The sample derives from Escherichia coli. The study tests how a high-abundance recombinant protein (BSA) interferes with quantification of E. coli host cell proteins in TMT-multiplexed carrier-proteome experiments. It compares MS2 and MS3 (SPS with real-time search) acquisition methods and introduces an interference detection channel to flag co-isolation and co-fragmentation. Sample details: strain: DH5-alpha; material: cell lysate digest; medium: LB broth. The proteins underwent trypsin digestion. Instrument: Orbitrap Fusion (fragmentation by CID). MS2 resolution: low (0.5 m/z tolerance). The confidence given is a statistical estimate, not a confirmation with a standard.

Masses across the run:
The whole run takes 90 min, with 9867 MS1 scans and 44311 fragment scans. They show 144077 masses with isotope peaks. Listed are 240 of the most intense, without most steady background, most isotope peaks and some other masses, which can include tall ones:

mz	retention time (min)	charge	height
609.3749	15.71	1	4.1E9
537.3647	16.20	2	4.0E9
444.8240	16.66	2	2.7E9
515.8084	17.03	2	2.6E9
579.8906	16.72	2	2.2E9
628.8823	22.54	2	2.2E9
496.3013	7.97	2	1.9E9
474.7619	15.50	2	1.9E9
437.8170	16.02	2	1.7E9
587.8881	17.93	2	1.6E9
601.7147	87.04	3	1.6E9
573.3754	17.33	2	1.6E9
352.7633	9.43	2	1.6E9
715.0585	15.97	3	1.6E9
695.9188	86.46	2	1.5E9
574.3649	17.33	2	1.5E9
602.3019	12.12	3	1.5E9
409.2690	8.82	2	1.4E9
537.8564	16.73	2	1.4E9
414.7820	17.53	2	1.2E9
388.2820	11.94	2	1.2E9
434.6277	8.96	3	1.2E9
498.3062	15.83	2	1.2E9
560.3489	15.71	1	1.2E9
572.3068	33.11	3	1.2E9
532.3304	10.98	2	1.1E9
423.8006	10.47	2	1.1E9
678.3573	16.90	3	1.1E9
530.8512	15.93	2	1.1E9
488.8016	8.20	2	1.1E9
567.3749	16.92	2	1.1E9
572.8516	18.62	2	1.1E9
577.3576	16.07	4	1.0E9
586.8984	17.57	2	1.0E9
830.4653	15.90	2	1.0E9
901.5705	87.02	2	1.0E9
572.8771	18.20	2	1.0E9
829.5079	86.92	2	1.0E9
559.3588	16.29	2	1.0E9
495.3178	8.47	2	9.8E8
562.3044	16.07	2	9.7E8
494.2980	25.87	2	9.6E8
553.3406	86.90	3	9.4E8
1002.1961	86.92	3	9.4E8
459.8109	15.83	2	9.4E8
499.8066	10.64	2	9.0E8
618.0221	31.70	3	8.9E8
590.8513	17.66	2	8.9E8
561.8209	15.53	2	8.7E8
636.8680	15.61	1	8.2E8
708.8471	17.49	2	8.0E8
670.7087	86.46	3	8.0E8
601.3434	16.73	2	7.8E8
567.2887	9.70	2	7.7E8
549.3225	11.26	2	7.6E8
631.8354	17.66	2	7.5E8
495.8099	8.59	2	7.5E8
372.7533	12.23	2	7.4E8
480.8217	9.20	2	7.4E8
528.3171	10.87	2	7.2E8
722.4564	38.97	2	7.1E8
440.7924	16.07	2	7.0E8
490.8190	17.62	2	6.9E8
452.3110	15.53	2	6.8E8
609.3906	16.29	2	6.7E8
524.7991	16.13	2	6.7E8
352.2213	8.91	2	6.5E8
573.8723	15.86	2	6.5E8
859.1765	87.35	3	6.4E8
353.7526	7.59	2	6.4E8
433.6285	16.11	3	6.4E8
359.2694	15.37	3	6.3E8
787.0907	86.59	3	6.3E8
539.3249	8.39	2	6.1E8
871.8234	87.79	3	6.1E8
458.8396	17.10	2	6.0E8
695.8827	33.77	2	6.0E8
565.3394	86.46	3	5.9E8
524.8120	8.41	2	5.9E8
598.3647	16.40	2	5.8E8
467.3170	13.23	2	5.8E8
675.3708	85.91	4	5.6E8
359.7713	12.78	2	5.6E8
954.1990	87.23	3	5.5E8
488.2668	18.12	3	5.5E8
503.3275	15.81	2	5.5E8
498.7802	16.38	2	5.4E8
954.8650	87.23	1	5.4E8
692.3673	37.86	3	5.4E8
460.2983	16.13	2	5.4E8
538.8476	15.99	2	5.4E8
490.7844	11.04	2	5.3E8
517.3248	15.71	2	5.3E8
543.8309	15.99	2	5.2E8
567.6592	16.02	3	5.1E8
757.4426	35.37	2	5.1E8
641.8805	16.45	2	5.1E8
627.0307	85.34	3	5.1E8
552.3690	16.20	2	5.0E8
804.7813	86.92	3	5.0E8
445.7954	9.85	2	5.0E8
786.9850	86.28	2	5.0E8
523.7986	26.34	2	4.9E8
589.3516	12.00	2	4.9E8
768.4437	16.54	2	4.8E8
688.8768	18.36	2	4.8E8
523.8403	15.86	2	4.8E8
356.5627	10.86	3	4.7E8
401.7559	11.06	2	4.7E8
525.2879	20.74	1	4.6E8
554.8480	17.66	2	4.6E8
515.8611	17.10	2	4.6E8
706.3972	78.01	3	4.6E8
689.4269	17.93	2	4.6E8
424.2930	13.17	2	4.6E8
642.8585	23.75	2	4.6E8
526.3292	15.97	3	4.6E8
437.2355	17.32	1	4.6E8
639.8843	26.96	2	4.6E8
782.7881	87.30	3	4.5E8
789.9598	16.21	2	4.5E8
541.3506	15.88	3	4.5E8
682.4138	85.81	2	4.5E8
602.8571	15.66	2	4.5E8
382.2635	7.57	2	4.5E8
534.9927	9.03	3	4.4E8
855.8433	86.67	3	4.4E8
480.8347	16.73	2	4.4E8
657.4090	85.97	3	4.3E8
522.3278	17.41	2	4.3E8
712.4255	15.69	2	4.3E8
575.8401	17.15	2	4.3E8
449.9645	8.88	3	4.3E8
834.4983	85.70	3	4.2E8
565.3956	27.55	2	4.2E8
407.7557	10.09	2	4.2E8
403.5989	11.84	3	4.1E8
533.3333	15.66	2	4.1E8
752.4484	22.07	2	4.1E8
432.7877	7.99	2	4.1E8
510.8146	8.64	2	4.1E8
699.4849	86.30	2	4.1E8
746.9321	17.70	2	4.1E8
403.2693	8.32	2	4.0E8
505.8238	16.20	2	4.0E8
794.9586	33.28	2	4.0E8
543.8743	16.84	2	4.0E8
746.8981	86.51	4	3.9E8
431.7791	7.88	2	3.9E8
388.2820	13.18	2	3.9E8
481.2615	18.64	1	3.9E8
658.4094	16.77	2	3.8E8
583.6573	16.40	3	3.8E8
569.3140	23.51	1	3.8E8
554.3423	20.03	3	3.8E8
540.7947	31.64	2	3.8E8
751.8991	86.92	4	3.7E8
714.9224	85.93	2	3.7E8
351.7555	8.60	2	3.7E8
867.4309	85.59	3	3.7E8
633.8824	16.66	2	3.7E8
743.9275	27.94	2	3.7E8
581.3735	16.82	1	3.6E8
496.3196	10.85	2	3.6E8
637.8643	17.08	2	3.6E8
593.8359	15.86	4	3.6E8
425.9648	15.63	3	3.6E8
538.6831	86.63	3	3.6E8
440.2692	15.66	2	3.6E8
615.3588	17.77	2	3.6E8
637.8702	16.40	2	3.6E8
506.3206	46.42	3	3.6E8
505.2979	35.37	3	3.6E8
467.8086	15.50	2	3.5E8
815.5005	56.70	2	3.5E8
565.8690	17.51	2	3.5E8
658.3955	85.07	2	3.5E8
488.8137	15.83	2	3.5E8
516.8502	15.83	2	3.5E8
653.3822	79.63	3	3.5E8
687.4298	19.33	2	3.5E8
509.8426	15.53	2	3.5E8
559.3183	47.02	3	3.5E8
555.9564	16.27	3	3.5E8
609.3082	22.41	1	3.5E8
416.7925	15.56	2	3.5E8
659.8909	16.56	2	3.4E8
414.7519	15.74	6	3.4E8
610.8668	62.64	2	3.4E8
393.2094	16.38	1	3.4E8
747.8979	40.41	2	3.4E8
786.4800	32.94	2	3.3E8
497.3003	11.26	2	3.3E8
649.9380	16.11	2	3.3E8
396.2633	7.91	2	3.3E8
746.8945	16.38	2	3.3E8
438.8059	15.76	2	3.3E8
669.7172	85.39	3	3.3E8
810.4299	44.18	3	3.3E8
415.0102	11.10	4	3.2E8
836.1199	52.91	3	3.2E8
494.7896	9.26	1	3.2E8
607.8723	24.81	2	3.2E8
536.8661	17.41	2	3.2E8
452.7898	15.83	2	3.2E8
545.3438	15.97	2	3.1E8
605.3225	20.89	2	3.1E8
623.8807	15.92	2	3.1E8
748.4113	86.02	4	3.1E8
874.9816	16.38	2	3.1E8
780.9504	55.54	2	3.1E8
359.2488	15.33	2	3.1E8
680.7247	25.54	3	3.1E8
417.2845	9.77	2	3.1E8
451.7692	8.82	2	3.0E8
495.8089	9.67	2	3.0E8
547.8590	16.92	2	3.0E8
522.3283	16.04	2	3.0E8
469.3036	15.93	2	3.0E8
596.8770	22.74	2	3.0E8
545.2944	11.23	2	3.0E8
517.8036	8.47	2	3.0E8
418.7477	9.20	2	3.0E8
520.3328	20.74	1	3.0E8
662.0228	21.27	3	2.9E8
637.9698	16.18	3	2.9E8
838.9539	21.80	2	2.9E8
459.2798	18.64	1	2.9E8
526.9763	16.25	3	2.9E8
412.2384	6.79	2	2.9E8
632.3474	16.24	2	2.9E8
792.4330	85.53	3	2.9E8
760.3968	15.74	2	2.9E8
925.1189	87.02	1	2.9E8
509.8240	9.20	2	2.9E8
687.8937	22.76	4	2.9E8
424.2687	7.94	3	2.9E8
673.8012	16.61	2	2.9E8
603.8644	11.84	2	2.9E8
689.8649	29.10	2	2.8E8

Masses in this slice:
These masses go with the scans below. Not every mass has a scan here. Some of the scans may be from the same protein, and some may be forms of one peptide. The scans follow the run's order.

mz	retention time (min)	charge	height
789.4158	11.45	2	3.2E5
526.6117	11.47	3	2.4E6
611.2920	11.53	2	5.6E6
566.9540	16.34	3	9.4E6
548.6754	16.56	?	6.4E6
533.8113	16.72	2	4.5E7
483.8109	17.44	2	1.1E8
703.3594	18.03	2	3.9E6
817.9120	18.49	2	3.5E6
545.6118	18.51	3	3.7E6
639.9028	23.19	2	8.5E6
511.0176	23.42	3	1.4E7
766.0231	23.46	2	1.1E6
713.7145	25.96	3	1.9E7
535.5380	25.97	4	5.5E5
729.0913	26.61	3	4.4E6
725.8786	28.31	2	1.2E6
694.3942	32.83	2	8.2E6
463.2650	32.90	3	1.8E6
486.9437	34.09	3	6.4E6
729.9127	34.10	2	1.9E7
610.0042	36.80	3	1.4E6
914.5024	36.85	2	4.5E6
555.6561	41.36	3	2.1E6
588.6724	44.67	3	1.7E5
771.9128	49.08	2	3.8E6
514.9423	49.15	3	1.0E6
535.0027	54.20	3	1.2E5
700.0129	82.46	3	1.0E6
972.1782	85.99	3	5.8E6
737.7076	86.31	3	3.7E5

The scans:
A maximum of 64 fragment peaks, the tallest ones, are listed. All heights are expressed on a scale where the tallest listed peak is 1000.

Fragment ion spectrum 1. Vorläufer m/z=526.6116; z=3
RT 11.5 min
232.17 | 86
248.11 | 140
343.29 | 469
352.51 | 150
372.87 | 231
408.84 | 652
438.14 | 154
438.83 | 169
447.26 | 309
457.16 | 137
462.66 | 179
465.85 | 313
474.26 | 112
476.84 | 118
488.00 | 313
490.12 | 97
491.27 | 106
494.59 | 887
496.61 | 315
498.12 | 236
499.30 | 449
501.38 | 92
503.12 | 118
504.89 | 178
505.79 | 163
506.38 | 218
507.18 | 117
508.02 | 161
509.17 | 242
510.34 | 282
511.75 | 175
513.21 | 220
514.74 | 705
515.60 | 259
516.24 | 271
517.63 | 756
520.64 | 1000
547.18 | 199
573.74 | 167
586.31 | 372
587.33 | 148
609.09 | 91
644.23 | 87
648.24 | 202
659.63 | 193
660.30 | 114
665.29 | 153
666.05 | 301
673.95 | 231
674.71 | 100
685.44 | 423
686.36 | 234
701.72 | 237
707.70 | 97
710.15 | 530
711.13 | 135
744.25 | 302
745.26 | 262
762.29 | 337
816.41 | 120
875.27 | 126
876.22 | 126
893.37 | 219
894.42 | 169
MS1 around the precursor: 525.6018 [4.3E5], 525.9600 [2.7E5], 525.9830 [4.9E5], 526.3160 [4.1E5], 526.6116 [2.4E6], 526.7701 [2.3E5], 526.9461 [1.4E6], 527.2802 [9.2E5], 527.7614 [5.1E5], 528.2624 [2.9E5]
Possible peptides: {"K(tmt)VEVMNTDAEGR": "very likely, 90%", "(tmt)-KVEVMNTDAEGR": "long shot, 5%"}
The doubt is over which residue is modified.
Peak annotations for the leading candidate: 232.17 y2+, 343.29 b4++, 408.84 b5++, 447.26 y8++, 465.85 b6++, 496.61 y9++, 516.24 b7++, 520.64 parent-H2O+++, 547.18 y5+, 573.74 b8++, 586.31 b3+, 587.33 b3+ iso1, 648.24 y6+, 673.95 b10++, 685.44 b4+, 686.36 b4+ iso1, 762.29 y7+, 816.41 b5+, 893.37 y8+

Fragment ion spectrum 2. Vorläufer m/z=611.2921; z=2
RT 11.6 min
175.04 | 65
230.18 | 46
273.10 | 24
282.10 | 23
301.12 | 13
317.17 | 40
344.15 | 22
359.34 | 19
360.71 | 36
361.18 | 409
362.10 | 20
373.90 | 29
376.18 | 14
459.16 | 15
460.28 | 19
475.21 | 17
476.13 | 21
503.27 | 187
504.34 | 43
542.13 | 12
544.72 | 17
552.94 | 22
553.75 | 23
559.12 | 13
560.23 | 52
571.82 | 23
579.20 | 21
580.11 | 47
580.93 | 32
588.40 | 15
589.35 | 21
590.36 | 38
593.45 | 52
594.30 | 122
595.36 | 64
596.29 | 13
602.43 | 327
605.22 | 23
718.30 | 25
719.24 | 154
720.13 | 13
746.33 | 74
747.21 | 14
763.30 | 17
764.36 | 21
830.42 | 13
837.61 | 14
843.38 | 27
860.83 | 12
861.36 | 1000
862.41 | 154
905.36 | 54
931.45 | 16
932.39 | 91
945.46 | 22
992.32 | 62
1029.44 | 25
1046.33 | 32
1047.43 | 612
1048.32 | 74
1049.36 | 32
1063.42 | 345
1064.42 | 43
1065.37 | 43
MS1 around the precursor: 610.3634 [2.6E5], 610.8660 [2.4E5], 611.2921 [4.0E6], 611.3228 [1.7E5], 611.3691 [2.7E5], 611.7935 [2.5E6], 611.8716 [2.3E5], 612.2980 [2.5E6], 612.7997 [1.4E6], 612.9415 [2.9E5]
Possible peptides: {"(tmt)-SGEGWDADR": "near certain, 99%"}
Peak annotations: 175.04 y1+, 273.10 y2-NH3+, 317.17 b1+, 344.15 y3-NH3+, 361.18 y3+, 362.10 y3+ iso1, 476.13 y4+, 503.27 b3+, 504.34 b3+ iso1, 560.23 b4+, 602.43 parent-H2O++, 718.30 a5+, 719.24 y6+, 720.13 y6+ iso1, 746.33 b5+, 747.21 b5+ iso1, 843.38 b6-H2O+, 861.36 b6+, 862.41 b6+ iso1, 905.36 y8+, 932.39 b7+, 1029.44 b8-H2O+, 1047.43 b8+, 1048.32 b8+ iso1

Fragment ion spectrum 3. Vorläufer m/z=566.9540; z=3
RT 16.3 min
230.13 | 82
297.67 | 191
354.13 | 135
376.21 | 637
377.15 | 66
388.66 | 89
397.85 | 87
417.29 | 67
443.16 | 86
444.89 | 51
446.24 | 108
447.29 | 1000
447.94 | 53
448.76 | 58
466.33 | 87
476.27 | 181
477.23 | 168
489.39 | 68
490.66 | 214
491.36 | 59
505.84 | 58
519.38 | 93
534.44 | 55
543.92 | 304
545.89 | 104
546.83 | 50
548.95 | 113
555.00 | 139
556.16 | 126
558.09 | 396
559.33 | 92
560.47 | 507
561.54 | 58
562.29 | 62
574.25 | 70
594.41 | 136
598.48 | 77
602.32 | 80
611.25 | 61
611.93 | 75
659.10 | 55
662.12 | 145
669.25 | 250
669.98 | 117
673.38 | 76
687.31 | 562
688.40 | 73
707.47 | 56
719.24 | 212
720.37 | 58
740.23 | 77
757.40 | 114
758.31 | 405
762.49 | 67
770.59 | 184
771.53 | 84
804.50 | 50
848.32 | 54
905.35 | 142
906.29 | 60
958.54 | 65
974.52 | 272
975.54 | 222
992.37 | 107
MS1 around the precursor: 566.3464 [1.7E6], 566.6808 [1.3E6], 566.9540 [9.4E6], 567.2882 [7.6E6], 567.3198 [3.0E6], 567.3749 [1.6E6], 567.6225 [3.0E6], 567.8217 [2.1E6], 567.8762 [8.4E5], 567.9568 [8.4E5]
Relative to scan 2, this peptide measures about 477.27 Da heavier. The peaks in common include scan 2's y4+, y6+ and y8+.
Possible peptides: {"(tmt)-HVQLSGEGWDADR": "near certain, 99%"}
Peak annotations: 297.67 b3++, 354.13 b4++, 397.85 b5++, 466.33 b2+, 476.27 y4+, 490.66 b7++, 519.38 b8++, 594.41 b3+, 662.12 y5+, 669.98 b10++, 707.47 b4+, 719.24 y6+, 720.37 y6+ iso1, 848.32 y7+, 905.35 y8+, 906.29 y8+ iso1, 992.37 y9+

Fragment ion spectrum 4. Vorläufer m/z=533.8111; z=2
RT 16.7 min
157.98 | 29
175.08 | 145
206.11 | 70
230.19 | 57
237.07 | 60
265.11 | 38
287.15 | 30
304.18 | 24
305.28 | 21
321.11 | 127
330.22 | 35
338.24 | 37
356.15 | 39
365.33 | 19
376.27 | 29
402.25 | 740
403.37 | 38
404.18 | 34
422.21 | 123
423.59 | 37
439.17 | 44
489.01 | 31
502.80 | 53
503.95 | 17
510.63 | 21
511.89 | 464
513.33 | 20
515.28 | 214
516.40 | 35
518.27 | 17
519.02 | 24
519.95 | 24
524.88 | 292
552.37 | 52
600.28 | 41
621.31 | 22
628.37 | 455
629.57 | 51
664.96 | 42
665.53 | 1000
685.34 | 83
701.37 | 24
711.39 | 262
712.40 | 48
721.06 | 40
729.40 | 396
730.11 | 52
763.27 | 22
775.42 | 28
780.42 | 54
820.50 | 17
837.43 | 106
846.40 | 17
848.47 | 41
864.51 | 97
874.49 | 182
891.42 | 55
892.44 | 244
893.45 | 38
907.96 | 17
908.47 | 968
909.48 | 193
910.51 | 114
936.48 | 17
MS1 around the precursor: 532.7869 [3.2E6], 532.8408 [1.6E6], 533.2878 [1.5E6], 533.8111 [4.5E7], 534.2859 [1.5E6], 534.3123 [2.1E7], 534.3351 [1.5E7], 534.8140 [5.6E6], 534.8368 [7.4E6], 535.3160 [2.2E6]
Possible peptides: {"(tmt)-GDIITYR": "near certain, 99%"}
Peak annotations: 157.98 y1-NH3+, 175.08 y1+, 287.15 b1+, 321.11 y2-NH3+, 338.24 y2+, 402.25 b2+, 403.37 b2+ iso1, 422.21 y3-NH3+, 439.17 y3+, 515.28 b3+, 516.40 b3+ iso1, 524.88 parent-H2O++, 552.37 y4+, 628.37 b4+, 665.53 y5+, 711.39 b5-H2O+, 712.40 b5-H2O+ iso1, 729.40 b5+, 780.42 y6+, 864.51 a6+, 874.49 b6-H2O+, 892.44 b6+, 893.45 b6+ iso1

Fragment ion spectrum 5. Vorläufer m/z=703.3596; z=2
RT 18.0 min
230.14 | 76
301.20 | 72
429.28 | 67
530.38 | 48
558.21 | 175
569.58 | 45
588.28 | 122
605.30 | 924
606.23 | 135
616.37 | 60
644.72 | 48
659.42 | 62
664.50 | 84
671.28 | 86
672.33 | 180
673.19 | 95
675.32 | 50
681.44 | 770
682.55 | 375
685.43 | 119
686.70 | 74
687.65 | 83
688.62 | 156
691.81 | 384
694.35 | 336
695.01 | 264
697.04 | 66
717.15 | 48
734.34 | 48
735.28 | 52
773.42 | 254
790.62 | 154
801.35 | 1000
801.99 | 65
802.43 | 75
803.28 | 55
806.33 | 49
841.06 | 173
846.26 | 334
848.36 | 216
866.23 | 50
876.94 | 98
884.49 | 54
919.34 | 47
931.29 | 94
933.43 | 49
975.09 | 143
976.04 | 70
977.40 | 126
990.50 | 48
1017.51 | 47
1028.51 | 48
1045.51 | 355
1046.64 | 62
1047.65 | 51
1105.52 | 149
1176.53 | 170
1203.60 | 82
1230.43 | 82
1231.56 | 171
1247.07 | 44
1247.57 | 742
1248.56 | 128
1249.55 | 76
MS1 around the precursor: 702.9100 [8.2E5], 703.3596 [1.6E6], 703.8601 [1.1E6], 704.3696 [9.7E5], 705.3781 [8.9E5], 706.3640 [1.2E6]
Possible peptides: {"(tmt)-AQENEPFWR": "near certain, 99%"}
Peak annotations: 301.20 b1+, 429.28 b2+, 530.38 a3+, 558.21 b3+, 588.28 y4-NH3+, 605.30 y4+, 606.23 y4+ iso1, 672.33 b4+, 673.19 b4+ iso1, 694.35 parent-H2O++, 734.34 y5+, 801.35 b5+, 848.36 y6+, 977.40 y7+, 1017.51 a7+, 1028.51 b7-NH3+, 1045.51 b7+, 1046.64 b7+ iso1, 1105.52 y8+, 1203.60 a8+, 1231.56 b8+

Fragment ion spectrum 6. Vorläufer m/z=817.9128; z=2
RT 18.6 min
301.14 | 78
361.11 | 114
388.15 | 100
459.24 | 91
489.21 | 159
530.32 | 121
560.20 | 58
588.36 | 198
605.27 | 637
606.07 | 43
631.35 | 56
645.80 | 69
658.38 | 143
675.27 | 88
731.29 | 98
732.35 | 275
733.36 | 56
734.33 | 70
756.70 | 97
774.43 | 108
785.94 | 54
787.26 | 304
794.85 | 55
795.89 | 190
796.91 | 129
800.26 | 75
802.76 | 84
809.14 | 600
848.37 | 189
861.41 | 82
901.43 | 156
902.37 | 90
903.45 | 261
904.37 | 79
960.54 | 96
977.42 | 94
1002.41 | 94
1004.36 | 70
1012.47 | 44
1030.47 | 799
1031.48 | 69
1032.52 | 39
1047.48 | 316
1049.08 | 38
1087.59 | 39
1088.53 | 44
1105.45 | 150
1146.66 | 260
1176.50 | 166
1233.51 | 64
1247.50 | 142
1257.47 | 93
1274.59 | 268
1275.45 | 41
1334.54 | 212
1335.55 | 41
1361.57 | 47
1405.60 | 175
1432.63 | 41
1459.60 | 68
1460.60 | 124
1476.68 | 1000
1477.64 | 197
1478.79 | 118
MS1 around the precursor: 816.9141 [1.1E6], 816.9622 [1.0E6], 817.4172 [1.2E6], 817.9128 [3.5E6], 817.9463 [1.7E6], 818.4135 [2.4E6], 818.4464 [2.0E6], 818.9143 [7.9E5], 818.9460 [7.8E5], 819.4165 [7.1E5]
Against scan 5, the neutral mass is about 229.11 Da heavier. The peaks in common include that scan's b1+, y4+, y5+, y6+, y7+ and y8+. Moved by the same mass: scan 5's b2+ to 658.38 (b5+ here), b3+ to 787.26 (b6+ here), b4+ to 901.43 (b7+ here), b5+ to 1030.47 (b8+ here), b7+ to 1274.59 (b10+ here).
Possible peptides: {"(tmt)-ASAAQENEPFWR": "near certain, 99%"}
Peak annotations: 301.14 b1+, 361.11 y2+, 388.15 b2+, 459.24 b3+, 489.21 y7++, 530.32 b4+, 605.27 y4+, 606.07 y4+ iso1, 658.38 b5+, 734.33 y5+, 787.26 b6+, 809.14 parent-H2O++, 848.37 y6+, 901.43 b7+, 902.37 b7+ iso1, 977.42 y7+, 1012.47 b8-H2O+, 1030.47 b8+, 1031.48 b8+ iso1, 1087.59 y8-H2O+, 1088.53 y8-NH3+, 1105.45 y8+, 1176.50 y9+, 1247.50 y10+, 1257.47 b10-NH3+, 1274.59 b10+, 1275.45 b10+ iso1, 1334.54 y11+, 1335.55 y11+ iso1, 1432.63 a11+, 1460.60 b11+

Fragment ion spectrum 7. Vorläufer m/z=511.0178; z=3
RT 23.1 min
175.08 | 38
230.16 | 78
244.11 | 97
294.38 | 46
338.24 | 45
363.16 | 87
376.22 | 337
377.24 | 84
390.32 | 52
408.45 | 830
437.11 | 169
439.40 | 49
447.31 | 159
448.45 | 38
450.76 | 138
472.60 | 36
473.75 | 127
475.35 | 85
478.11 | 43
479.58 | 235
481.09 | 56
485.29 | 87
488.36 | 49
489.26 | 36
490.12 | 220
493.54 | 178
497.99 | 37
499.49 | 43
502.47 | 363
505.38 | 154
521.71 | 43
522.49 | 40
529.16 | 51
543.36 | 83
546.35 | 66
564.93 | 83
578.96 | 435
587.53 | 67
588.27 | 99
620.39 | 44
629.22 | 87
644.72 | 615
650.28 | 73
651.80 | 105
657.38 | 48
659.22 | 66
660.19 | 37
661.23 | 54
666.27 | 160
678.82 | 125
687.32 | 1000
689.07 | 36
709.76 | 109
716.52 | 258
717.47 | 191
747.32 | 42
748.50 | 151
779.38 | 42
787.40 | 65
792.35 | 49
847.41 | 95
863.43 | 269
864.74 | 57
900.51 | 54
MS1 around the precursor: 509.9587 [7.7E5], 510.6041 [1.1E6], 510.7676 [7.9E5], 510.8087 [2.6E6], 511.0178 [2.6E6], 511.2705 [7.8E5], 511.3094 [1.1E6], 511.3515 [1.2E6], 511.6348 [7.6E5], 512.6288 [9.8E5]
Possible peptides: {"(tmt)-K(tmt)IDGLGIK(tmt)": "very likely, 95%"}
Peak annotations: 376.22 y1+, 377.24 y1+ iso1, 408.45 b3++, 437.11 b4++, 493.54 b5++, 505.38 parent-H2O+++, 546.35 y3+, 587.53 b1+, 716.52 y5+

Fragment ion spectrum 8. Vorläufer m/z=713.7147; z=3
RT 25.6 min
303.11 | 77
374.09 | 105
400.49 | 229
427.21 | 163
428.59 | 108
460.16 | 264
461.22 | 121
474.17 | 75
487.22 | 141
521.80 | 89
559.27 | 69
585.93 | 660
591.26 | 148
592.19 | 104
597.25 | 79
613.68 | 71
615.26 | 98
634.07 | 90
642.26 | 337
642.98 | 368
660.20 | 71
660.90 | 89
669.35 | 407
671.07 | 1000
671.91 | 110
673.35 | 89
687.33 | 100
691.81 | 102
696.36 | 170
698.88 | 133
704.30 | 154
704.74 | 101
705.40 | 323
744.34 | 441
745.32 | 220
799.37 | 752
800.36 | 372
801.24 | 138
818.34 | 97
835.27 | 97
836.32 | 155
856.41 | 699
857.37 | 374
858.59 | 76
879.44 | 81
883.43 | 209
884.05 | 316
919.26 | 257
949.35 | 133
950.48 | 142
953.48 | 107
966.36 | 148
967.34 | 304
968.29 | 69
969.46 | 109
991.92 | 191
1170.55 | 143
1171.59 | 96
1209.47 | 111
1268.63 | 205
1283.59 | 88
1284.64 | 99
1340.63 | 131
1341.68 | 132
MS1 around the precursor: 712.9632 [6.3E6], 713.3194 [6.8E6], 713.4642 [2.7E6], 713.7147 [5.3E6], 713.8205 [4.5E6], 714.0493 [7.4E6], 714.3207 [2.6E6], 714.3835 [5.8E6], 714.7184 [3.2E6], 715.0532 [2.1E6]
Possible peptides: {"(tmt)-DTINAPAEELGPSQLAQR": "near certain, 99%"}
Peak annotations: 303.11 y2+, 374.09 y3+, 487.22 y4+, 559.27 b3+, 585.93 b9++, 597.25 y5-H2O+, 615.26 y5+, 642.26 b10++, 671.07 b11++, 673.35 b4+, 744.34 b5+, 745.32 b5+ iso1, 799.37 y7+, 800.36 y7+ iso1, 856.41 y8+, 857.37 y8+ iso1, 883.43 b15++, 919.26 b16++, 969.46 y9+, 1170.55 b9+, 1171.59 b9+ iso1, 1283.59 b10+, 1340.63 b11+, 1341.68 b11+ iso1

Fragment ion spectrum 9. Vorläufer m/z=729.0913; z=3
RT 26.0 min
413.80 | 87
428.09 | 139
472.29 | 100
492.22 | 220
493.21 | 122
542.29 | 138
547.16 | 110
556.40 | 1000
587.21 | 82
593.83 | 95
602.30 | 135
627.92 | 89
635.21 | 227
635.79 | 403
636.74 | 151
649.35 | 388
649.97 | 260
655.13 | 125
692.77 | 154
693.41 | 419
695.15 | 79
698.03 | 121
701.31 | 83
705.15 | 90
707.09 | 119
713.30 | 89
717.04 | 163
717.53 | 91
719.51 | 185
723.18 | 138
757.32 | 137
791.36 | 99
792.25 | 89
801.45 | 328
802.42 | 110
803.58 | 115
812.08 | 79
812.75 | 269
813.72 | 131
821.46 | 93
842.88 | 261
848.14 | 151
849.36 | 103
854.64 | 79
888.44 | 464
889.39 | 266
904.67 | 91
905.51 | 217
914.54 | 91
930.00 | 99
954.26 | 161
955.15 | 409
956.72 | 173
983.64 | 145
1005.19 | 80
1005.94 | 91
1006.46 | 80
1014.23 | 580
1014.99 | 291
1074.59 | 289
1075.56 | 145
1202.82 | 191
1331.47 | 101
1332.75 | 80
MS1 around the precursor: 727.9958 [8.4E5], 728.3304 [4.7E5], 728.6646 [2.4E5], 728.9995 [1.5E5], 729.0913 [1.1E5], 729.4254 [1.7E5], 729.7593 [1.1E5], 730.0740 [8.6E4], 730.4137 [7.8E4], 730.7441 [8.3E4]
Possible peptides: {"(tmt)-K(tmt)APVEQWSAGATGLGVR": "near certain, 99%"}
Peak annotations: 428.09 b4++, 556.40 b6++, 602.30 y6+, 649.35 b7++, 692.77 b8++, 723.18 parent-H2O+++, 757.32 b10++, 801.45 y9+, 802.42 y9+ iso1, 842.88 b12++, 854.64 b4+, 888.44 y10+, 889.39 y10+ iso1, 956.72 b15++, 983.64 b5+, 1005.94 b16++, 1074.59 y11+, 1075.56 y11+ iso1, 1202.82 y12+

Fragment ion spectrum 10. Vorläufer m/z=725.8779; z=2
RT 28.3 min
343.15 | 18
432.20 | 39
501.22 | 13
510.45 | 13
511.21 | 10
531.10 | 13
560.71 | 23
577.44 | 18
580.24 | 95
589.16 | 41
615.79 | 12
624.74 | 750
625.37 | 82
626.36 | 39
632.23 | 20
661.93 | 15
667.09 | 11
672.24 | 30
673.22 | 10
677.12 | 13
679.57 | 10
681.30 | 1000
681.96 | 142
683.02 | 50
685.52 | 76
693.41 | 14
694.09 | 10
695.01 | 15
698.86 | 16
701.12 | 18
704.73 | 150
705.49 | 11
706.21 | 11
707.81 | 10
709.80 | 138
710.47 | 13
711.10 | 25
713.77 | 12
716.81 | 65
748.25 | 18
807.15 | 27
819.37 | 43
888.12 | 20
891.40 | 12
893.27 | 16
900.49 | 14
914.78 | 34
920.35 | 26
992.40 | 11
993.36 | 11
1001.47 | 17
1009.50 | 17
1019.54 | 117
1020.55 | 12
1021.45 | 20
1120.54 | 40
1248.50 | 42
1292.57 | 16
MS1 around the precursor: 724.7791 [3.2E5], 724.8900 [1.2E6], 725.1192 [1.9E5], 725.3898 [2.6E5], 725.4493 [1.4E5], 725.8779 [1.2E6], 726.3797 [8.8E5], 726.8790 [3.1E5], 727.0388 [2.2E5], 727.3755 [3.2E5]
Possible peptides: {"(tmt)-SDMGGAATVTGALA": "very likely, 85%"}
Peak annotations: 716.81 parent-H2O++, 819.37 b7+, 920.35 b8+, 1019.54 y12+, 1020.55 y12+ iso1, 1120.54 b10+, 1248.50 b12+

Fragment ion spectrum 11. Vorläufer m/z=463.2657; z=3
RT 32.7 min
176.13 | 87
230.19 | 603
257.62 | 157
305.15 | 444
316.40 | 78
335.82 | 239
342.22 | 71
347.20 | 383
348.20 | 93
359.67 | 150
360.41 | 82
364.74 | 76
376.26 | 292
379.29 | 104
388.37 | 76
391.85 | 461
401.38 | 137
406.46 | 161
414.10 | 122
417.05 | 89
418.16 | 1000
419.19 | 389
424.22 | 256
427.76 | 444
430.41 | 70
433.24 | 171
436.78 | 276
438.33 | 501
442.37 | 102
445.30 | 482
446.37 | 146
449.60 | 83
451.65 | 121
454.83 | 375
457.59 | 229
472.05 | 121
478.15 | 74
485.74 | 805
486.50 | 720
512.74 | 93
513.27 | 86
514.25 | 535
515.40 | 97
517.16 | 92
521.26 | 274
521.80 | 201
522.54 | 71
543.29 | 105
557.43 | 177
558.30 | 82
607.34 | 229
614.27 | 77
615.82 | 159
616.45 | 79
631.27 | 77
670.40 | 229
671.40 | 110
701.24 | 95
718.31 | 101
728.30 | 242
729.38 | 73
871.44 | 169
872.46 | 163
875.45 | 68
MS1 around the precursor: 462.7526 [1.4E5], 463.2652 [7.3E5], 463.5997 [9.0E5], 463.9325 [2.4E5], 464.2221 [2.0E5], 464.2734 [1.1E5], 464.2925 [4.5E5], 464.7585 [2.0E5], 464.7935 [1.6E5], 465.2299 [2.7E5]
Possible peptides: {"(tmt)-VDLISNVAGDR": "near certain, 99%"}
Peak annotations: 316.40 y6++, 347.20 y3+, 359.67 y7++, 379.29 b5++, 418.16 y4+, 419.19 y4+ iso1, 457.59 parent-H2O+++, 485.74 b7++, 517.16 y5+, 521.26 b8++ or y10-H2O++, 557.43 b3+, 558.30 b3+ iso1, 607.34 b10++, 614.27 y6-NH3+, 631.27 y6+, 670.40 b4+, 671.40 b4+ iso1, 718.31 y7+, 871.44 b6+

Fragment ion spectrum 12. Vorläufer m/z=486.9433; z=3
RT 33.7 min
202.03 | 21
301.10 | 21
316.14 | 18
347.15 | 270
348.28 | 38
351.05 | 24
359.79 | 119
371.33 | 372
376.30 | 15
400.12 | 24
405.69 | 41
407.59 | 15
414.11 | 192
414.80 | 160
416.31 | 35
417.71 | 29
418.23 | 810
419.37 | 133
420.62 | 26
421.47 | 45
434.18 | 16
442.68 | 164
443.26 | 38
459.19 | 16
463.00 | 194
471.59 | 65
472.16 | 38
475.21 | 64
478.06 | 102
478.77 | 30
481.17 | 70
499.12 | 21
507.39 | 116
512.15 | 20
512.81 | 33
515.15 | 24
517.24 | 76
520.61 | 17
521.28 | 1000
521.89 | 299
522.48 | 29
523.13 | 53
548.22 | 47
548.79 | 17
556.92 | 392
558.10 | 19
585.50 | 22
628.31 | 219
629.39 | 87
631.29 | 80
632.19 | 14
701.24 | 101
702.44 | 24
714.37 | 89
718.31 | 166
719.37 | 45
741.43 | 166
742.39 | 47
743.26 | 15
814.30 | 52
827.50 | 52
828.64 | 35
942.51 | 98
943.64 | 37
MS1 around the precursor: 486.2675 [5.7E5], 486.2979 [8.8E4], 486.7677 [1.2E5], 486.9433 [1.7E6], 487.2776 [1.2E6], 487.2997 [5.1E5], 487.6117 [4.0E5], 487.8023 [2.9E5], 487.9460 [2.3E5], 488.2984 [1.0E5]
Against scan 11, the neutral mass is about 71.03 Da heavier. The peaks in common include scan 11's y3+, y4+, y5+, y6+, y7+ and y7++. Shifted by that mass, divided by the ion's charge: scan 11's b3+ to 628.31 (b4+ here), b4+ to 741.43 (b5+ here), b5++ to 414.80 (b6++ here), b6+ to 942.51 (b7+ here), b7++ to 521.28 (b8++ here).
Possible peptides: {"(tmt)-AVDLISNVAGDR": "near certain, 99%"}
Peak annotations: 301.10 b1+, 347.15 y3+, 359.79 y7++, 371.33 b5++, 405.69 b6-H2O++, 414.80 b6++, 416.31 y8++, 418.23 y4+, 419.37 y4+ iso1, 463.00 b7-H2O++, 517.24 y5+, 521.28 b8++, 556.92 b9++, 585.50 b10++, 628.31 b4+, 629.39 b4+ iso1, 631.29 y6+, 632.19 y6+ iso1, 701.24 y7-NH3+, 702.44 y7-NH3+ iso1, 718.31 y7+, 719.37 y7+ iso1, 741.43 b5+, 742.39 b5+ iso1, 942.51 b7+, 943.64 b7+ iso1

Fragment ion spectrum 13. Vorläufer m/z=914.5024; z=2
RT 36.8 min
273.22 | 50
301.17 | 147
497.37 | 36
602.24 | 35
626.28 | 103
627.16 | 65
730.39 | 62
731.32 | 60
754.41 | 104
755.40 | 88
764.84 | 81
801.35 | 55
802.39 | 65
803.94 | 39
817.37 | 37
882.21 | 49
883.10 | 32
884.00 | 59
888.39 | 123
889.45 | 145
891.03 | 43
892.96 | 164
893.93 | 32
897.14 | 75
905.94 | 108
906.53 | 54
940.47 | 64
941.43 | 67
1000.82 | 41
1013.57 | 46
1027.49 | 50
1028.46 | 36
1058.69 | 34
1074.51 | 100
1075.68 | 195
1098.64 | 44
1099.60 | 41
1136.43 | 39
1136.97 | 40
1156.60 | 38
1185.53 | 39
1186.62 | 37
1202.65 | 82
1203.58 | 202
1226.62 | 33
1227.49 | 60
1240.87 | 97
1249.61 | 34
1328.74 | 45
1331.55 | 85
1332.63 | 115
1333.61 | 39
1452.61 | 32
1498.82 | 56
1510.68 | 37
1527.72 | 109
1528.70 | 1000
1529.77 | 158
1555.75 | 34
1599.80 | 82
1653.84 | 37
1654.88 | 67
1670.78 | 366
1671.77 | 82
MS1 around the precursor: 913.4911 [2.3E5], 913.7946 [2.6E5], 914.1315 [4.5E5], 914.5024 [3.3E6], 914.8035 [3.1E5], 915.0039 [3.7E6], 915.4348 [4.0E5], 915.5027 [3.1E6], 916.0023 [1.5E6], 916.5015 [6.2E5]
Relative to scan 9, the neutral mass is about 357.26 Da lighter. The peaks in common include scan 9's y6+, y9+, y10+, y11+ and y12+. Shifted by that mass: that scan's b4+ to 497.37 (b3+ here), b5+ to 626.28 (b4+ here).
Possible peptides: {"(tmt)-APVEQWSAGATGLGVR": "near certain, 99%"}
Peak annotations: 273.22 a1+, 301.17 b1+, 497.37 b3+, 602.24 y6+, 626.28 b4+, 730.39 y8+, 754.41 b5+, 764.84 y15++, 801.35 y9+, 888.39 y10+, 940.47 b6+, 1027.49 b7+, 1028.46 b7+ iso1, 1074.51 y11+, 1098.64 b8+, 1185.53 y12-NH3+, 1186.62 y12-NH3+ iso1, 1202.65 y12+, 1226.62 b10+, 1331.55 y13+, 1510.68 y15-NH3+, 1527.72 y15+, 1653.84 b15+

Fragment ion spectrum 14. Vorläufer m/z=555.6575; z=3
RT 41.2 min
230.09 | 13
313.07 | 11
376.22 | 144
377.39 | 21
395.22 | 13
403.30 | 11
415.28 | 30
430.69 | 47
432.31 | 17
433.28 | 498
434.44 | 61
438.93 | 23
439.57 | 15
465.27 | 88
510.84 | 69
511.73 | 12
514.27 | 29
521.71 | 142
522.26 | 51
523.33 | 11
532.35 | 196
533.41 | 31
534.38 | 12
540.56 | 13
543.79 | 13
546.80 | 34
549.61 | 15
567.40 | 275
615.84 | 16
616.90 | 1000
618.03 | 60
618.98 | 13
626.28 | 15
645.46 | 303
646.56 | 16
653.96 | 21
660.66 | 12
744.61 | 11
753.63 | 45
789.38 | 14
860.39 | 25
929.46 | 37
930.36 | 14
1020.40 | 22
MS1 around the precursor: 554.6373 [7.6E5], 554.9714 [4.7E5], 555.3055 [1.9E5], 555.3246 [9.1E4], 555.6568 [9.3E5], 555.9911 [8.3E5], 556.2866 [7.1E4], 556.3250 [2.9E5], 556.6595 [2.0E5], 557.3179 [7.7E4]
Possible peptides: {"(tmt)-EAPVYAC(cam)LVGK(tmt)": "near certain, 99%"}
Peak annotations: 376.22 y1+, 377.39 y1+ iso1, 415.28 y2-H2O+, 430.69 b6++, 433.28 y2+, 434.44 y2+ iso1, 438.93 y6++, 510.84 b7++, 514.27 y3-H2O+, 532.35 y3+, 533.41 y3+ iso1, 567.40 b8++, 616.90 b9++, 645.46 y4+, 646.56 y4+ iso1, 653.96 y10++, 789.38 b5+, 860.39 b6+, 1020.40 b7+

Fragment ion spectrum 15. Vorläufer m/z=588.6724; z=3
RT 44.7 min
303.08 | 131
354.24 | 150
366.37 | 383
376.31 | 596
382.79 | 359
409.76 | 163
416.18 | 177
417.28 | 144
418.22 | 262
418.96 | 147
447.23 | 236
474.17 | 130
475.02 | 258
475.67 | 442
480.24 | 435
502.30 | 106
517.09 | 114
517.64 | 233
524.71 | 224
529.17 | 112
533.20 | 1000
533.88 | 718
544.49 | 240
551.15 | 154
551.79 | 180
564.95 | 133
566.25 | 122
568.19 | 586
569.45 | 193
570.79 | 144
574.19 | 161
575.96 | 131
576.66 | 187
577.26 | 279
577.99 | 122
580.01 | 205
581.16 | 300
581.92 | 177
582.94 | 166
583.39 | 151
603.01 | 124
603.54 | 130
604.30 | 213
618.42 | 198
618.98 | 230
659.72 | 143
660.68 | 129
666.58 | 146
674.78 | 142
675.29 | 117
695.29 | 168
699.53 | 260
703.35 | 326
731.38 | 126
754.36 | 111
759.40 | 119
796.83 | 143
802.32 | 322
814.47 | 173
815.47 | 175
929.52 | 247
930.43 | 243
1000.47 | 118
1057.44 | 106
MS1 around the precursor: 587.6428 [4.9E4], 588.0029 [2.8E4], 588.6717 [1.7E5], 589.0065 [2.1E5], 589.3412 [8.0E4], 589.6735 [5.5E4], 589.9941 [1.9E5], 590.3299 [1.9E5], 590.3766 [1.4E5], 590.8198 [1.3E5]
Possible peptides: {"(tmt)-LHLNGADDLGLIQR": "near certain, 99%"}
Peak annotations: 303.08 y2+, 354.24 b4++, 382.79 b5++, 416.18 y3+, 418.22 b6++, 475.67 b7++, 480.24 b2+, 529.17 y4+ or y10++, 533.20 b8++, 618.42 b10++, 674.78 b11++, 699.53 y6+, 731.38 b12++, 814.47 y7+, 929.52 y8+, 1000.47 y9+, 1057.44 y10+

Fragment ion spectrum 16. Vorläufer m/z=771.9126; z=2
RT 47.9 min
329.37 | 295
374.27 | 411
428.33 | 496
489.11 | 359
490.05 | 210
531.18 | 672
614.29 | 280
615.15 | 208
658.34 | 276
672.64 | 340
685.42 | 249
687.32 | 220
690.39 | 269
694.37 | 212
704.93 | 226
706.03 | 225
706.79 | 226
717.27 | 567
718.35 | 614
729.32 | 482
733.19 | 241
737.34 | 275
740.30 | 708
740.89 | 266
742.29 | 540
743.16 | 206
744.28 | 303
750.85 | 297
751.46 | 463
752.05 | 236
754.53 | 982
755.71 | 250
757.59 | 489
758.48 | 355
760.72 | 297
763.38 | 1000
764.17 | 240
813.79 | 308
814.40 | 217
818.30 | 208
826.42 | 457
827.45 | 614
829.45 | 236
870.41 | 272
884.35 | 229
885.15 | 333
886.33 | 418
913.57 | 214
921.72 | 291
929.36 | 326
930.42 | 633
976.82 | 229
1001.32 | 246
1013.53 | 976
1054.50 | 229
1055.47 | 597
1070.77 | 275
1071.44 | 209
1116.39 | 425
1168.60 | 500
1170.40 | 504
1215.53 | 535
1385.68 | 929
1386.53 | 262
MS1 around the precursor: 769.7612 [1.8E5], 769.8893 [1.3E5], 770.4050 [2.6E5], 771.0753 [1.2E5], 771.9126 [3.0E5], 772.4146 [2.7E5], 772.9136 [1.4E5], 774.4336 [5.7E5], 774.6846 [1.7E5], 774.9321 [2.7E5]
Possible peptides: {"(tmt)-VVWPDLDDAQR": "very likely, 90%"}
Peak annotations: 329.37 b1+, 374.27 y3+, 428.33 b2+, 489.11 y4+, 614.29 b3+, 717.27 y6+, 814.40 y7-H2O+, 826.42 b5+, 929.36 y8+, 1054.50 b7+

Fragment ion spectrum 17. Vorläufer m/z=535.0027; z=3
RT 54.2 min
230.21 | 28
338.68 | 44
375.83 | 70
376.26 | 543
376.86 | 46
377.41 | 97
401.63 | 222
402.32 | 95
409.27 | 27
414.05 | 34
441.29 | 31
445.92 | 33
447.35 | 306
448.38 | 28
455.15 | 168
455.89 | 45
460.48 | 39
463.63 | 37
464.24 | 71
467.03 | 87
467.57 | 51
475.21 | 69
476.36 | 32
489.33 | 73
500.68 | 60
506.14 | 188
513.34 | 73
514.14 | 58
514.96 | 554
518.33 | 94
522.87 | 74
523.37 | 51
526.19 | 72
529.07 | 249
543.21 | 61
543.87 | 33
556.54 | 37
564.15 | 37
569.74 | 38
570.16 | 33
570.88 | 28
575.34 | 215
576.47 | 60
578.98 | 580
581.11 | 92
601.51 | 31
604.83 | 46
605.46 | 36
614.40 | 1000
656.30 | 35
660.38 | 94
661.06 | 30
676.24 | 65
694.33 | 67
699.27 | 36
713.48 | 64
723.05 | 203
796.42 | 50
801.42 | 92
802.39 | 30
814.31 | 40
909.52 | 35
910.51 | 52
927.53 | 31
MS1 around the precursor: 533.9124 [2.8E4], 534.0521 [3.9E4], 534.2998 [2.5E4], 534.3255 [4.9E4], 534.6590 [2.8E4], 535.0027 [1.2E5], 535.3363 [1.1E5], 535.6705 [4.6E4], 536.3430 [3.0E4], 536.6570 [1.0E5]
Possible peptides: {"(tmt)-IIDAATLTGAAK(tmt)": "near certain, 99%"}
Peak annotations: 376.26 y1+, 445.92 y7++, 447.35 y2+, 448.38 y2+ iso1, 464.24 b7++, 514.96 b8++, 518.33 y3+, 529.07 parent-H2O+++, 575.34 y4+, 576.47 y4+ iso1, 578.98 b10++, 614.40 b11++, 713.48 b5+, 796.42 b6-H2O+, 909.52 b7-H2O+, 927.53 b7+

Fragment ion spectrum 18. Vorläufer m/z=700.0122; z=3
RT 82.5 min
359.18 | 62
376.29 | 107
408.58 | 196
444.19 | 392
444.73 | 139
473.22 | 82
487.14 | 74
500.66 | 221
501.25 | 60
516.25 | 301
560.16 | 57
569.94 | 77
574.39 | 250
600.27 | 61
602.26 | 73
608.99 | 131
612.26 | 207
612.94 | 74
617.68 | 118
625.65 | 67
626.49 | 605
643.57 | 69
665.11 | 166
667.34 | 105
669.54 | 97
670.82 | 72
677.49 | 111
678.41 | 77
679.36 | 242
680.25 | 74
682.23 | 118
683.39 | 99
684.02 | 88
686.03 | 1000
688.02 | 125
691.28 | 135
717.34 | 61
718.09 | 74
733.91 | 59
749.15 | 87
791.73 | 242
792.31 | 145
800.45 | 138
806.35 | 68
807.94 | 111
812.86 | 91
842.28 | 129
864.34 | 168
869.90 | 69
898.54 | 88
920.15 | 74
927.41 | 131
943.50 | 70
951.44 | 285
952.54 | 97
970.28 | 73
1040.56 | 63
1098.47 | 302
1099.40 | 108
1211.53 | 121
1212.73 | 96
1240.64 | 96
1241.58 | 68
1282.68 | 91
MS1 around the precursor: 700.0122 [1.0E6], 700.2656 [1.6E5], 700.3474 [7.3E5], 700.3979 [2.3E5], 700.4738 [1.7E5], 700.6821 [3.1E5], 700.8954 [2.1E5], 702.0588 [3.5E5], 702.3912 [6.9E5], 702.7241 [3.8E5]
Possible peptides: {"(tmt)-GNDYHALFSFDDALAGR": "near certain, 99%"}
Peak annotations: 359.18 y7++, 408.58 b5++, 444.19 b6++, 487.14 y5+, 500.66 b7++, 516.25 b3+, 574.39 b8++, 602.26 y6+, 608.99 b9-H2O++, 617.68 b9++, 679.36 b4+, 680.25 b4+ iso1, 691.28 b10++, 717.34 y7+, 749.15 b11++, 791.73 y14++, 806.35 b12++, 842.28 b13++, 864.34 y8+, 898.54 b14++, 951.44 y9+, 952.54 y9+ iso1, 1098.47 y10+, 1099.40 y10+ iso1, 1211.53 y11+, 1212.73 y11+ iso1, 1282.68 y12+

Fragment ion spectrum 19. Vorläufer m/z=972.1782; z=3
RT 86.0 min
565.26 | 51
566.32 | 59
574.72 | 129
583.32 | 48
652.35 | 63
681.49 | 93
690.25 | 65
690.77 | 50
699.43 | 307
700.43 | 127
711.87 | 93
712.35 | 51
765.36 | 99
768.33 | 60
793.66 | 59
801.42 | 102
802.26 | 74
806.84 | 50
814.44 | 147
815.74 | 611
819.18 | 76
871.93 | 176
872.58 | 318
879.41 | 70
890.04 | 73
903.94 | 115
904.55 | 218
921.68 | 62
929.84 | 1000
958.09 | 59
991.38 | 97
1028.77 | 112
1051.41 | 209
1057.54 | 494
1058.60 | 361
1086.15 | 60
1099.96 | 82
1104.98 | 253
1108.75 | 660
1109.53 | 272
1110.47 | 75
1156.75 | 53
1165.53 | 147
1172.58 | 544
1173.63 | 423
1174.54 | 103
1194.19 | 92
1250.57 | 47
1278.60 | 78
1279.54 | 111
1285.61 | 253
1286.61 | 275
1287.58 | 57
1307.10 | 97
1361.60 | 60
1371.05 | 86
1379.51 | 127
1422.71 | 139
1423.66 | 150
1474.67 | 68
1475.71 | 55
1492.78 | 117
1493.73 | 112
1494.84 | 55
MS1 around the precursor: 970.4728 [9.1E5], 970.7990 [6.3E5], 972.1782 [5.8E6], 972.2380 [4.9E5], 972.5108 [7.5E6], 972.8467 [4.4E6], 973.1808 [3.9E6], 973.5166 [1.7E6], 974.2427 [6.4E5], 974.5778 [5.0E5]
Compared with scan 15, this peptide measures about 1150.52 Da heavier. The peaks in common include scan 15's y6+, y7+ and y10+. Moved by the same mass, divided by the ion's charge: that scan's b4++ to 929.84 (b15++ here), b5++ to 958.09 (b16++ here), b7++ to 1051.41 (b18++ here), b8++ to 1108.75 (b19++ here).
Possible peptides: {"(tmt)-ATYSINNDGITLHLN(deam)GADDLGLIQR": "very likely, 95%"}
Peak annotations: 565.26 b3+, 652.35 b4+, 681.49 y6-H2O+ or b11-H2O++, 699.43 y6+, 700.43 y6+ iso1, 711.87 y13++, 765.36 b5+, 768.33 y14++, 814.44 y7+, 815.74 b13++, 819.18 y15++, 871.93 b14++, 879.41 b6+, 903.94 y17++, 929.84 b15++, 958.09 b16++, 1051.41 b18++, 1057.54 y10+, 1058.60 y10+ iso1, 1099.96 b19-NH3++ or b19-H2O++, 1108.75 b19++, 1165.53 b9+, 1172.58 y11+, 1173.63 y11+ iso1, 1278.60 b10+, 1285.61 y12+, 1371.05 b24++, 1422.71 y13+, 1423.66 y13+ iso1, 1474.67 b12-H2O+, 1492.78 b12+, 1493.73 b12+ iso1

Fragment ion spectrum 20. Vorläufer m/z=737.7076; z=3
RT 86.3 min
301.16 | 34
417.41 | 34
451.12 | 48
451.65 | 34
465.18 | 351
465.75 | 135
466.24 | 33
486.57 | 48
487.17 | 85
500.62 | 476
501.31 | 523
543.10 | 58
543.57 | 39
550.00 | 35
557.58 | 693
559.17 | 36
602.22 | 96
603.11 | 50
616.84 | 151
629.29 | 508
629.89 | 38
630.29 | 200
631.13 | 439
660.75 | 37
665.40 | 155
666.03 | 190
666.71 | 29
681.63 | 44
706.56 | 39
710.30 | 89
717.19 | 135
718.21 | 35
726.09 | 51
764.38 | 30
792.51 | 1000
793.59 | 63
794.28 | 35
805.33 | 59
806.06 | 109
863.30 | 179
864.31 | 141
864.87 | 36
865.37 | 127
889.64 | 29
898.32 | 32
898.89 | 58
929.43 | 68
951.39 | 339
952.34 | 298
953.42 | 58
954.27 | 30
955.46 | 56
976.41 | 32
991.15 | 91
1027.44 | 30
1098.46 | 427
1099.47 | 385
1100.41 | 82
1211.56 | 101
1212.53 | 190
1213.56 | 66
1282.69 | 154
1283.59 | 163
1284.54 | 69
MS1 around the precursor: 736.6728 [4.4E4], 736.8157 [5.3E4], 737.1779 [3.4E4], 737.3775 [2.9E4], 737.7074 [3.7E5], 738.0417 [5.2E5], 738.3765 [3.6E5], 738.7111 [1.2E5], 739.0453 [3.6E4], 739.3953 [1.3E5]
Against scan 18, the neutral mass is about 113.09 Da heavier. Recurring here: that scan's y5+, y6+, y7+, y9+, y10+, y11+ and y12+. Shifted by that mass, divided by the ion's charge: that scan's b3+ to 629.29 (b4+ here), b5++ to 465.18 (b6++ here), b6++ to 500.62 (b7++ here), b7++ to 557.58 (b8++ here), b8++ to 631.13 (b9++ here).
Possible peptides: {"(tmt)-LGNDYHALFSFDDALAGR": "near certain, 99%"}
Peak annotations: 465.18 b6++, 487.17 y5+, 500.62 b7++, 557.58 b8++, 602.22 y6+, 603.11 y6+ iso1, 629.29 b4+, 631.13 b9++, 665.40 b10-H2O++, 710.30 y13++, 717.19 y7+, 718.21 y7+ iso1, 764.38 a5+, 805.33 b12++, 863.30 b13++, 929.43 b6+, 951.39 y9+, 1098.46 y10+, 1211.56 y11+, 1282.69 y12+

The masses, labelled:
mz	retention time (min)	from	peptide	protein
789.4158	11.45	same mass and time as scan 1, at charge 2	K(tmt)VEVMNTDAEGR (site uncertain)	pepB
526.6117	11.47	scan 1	K(tmt)VEVMNTDAEGR (site uncertain)	pepB
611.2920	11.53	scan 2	(tmt)-SGEGWDADR	pepB
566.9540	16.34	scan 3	(tmt)-HVQLSGEGWDADR	pepB
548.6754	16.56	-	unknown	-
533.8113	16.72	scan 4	(tmt)-GDIITYR	pepB
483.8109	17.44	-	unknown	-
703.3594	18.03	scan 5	(tmt)-AQENEPFWR	pepB
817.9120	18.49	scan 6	(tmt)-ASAAQENEPFWR	pepB
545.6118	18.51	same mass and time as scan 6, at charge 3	(tmt)-ASAAQENEPFWR	pepB
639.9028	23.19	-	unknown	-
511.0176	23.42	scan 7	(tmt)-K(tmt)IDGLGIK(tmt)	pepB
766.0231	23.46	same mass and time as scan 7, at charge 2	(tmt)-K(tmt)IDGLGIK(tmt)	pepB
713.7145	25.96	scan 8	(tmt)-DTINAPAEELGPSQLAQR	pepB
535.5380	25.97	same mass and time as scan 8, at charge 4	(tmt)-DTINAPAEELGPSQLAQR	pepB
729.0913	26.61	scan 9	(tmt)-K(tmt)APVEQWSAGATGLGVR	pepB
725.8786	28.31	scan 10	(tmt)-SDMGGAATVTGALA	pepB
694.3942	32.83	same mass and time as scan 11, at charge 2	(tmt)-VDLISNVAGDR	pepB
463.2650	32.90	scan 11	(tmt)-VDLISNVAGDR	pepB
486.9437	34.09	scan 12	(tmt)-AVDLISNVAGDR	pepB
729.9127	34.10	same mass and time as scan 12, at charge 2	(tmt)-AVDLISNVAGDR	pepB
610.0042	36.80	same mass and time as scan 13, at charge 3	(tmt)-APVEQWSAGATGLGVR	pepB
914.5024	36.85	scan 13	(tmt)-APVEQWSAGATGLGVR	pepB
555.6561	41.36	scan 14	(tmt)-EAPVYAC(cam)LVGK(tmt)	pepB
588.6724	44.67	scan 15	(tmt)-LHLNGADDLGLIQR	pepB
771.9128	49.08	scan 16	(tmt)-VVWPDLDDAQR	pepB
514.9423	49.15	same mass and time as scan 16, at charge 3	(tmt)-VVWPDLDDAQR	pepB
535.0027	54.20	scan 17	(tmt)-IIDAATLTGAAK(tmt)	pepB
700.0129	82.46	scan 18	(tmt)-GNDYHALFSFDDALAGR	pepB
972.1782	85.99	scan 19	(tmt)-ATYSINNDGITLHLN(deam)GADDLGLIQR	pepB
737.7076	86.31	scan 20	(tmt)-LGNDYHALFSFDDALAGR	pepB

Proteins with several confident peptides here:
- Scans 1, 2, 3, 4, 5, 6, 7, 8, 9, 10, 11, 12, 13, 14, 15, 16, 17, 18, 19 and 20: 20 peptides of Peptidase B (pepB, P37095). These scans cover residues 22-46, 50-70, 87-97, 112-141, 185-195, 217-230, 260-266, 270-281, 299-310, 313-330, 333-344 and 403-419 of its 427 residues.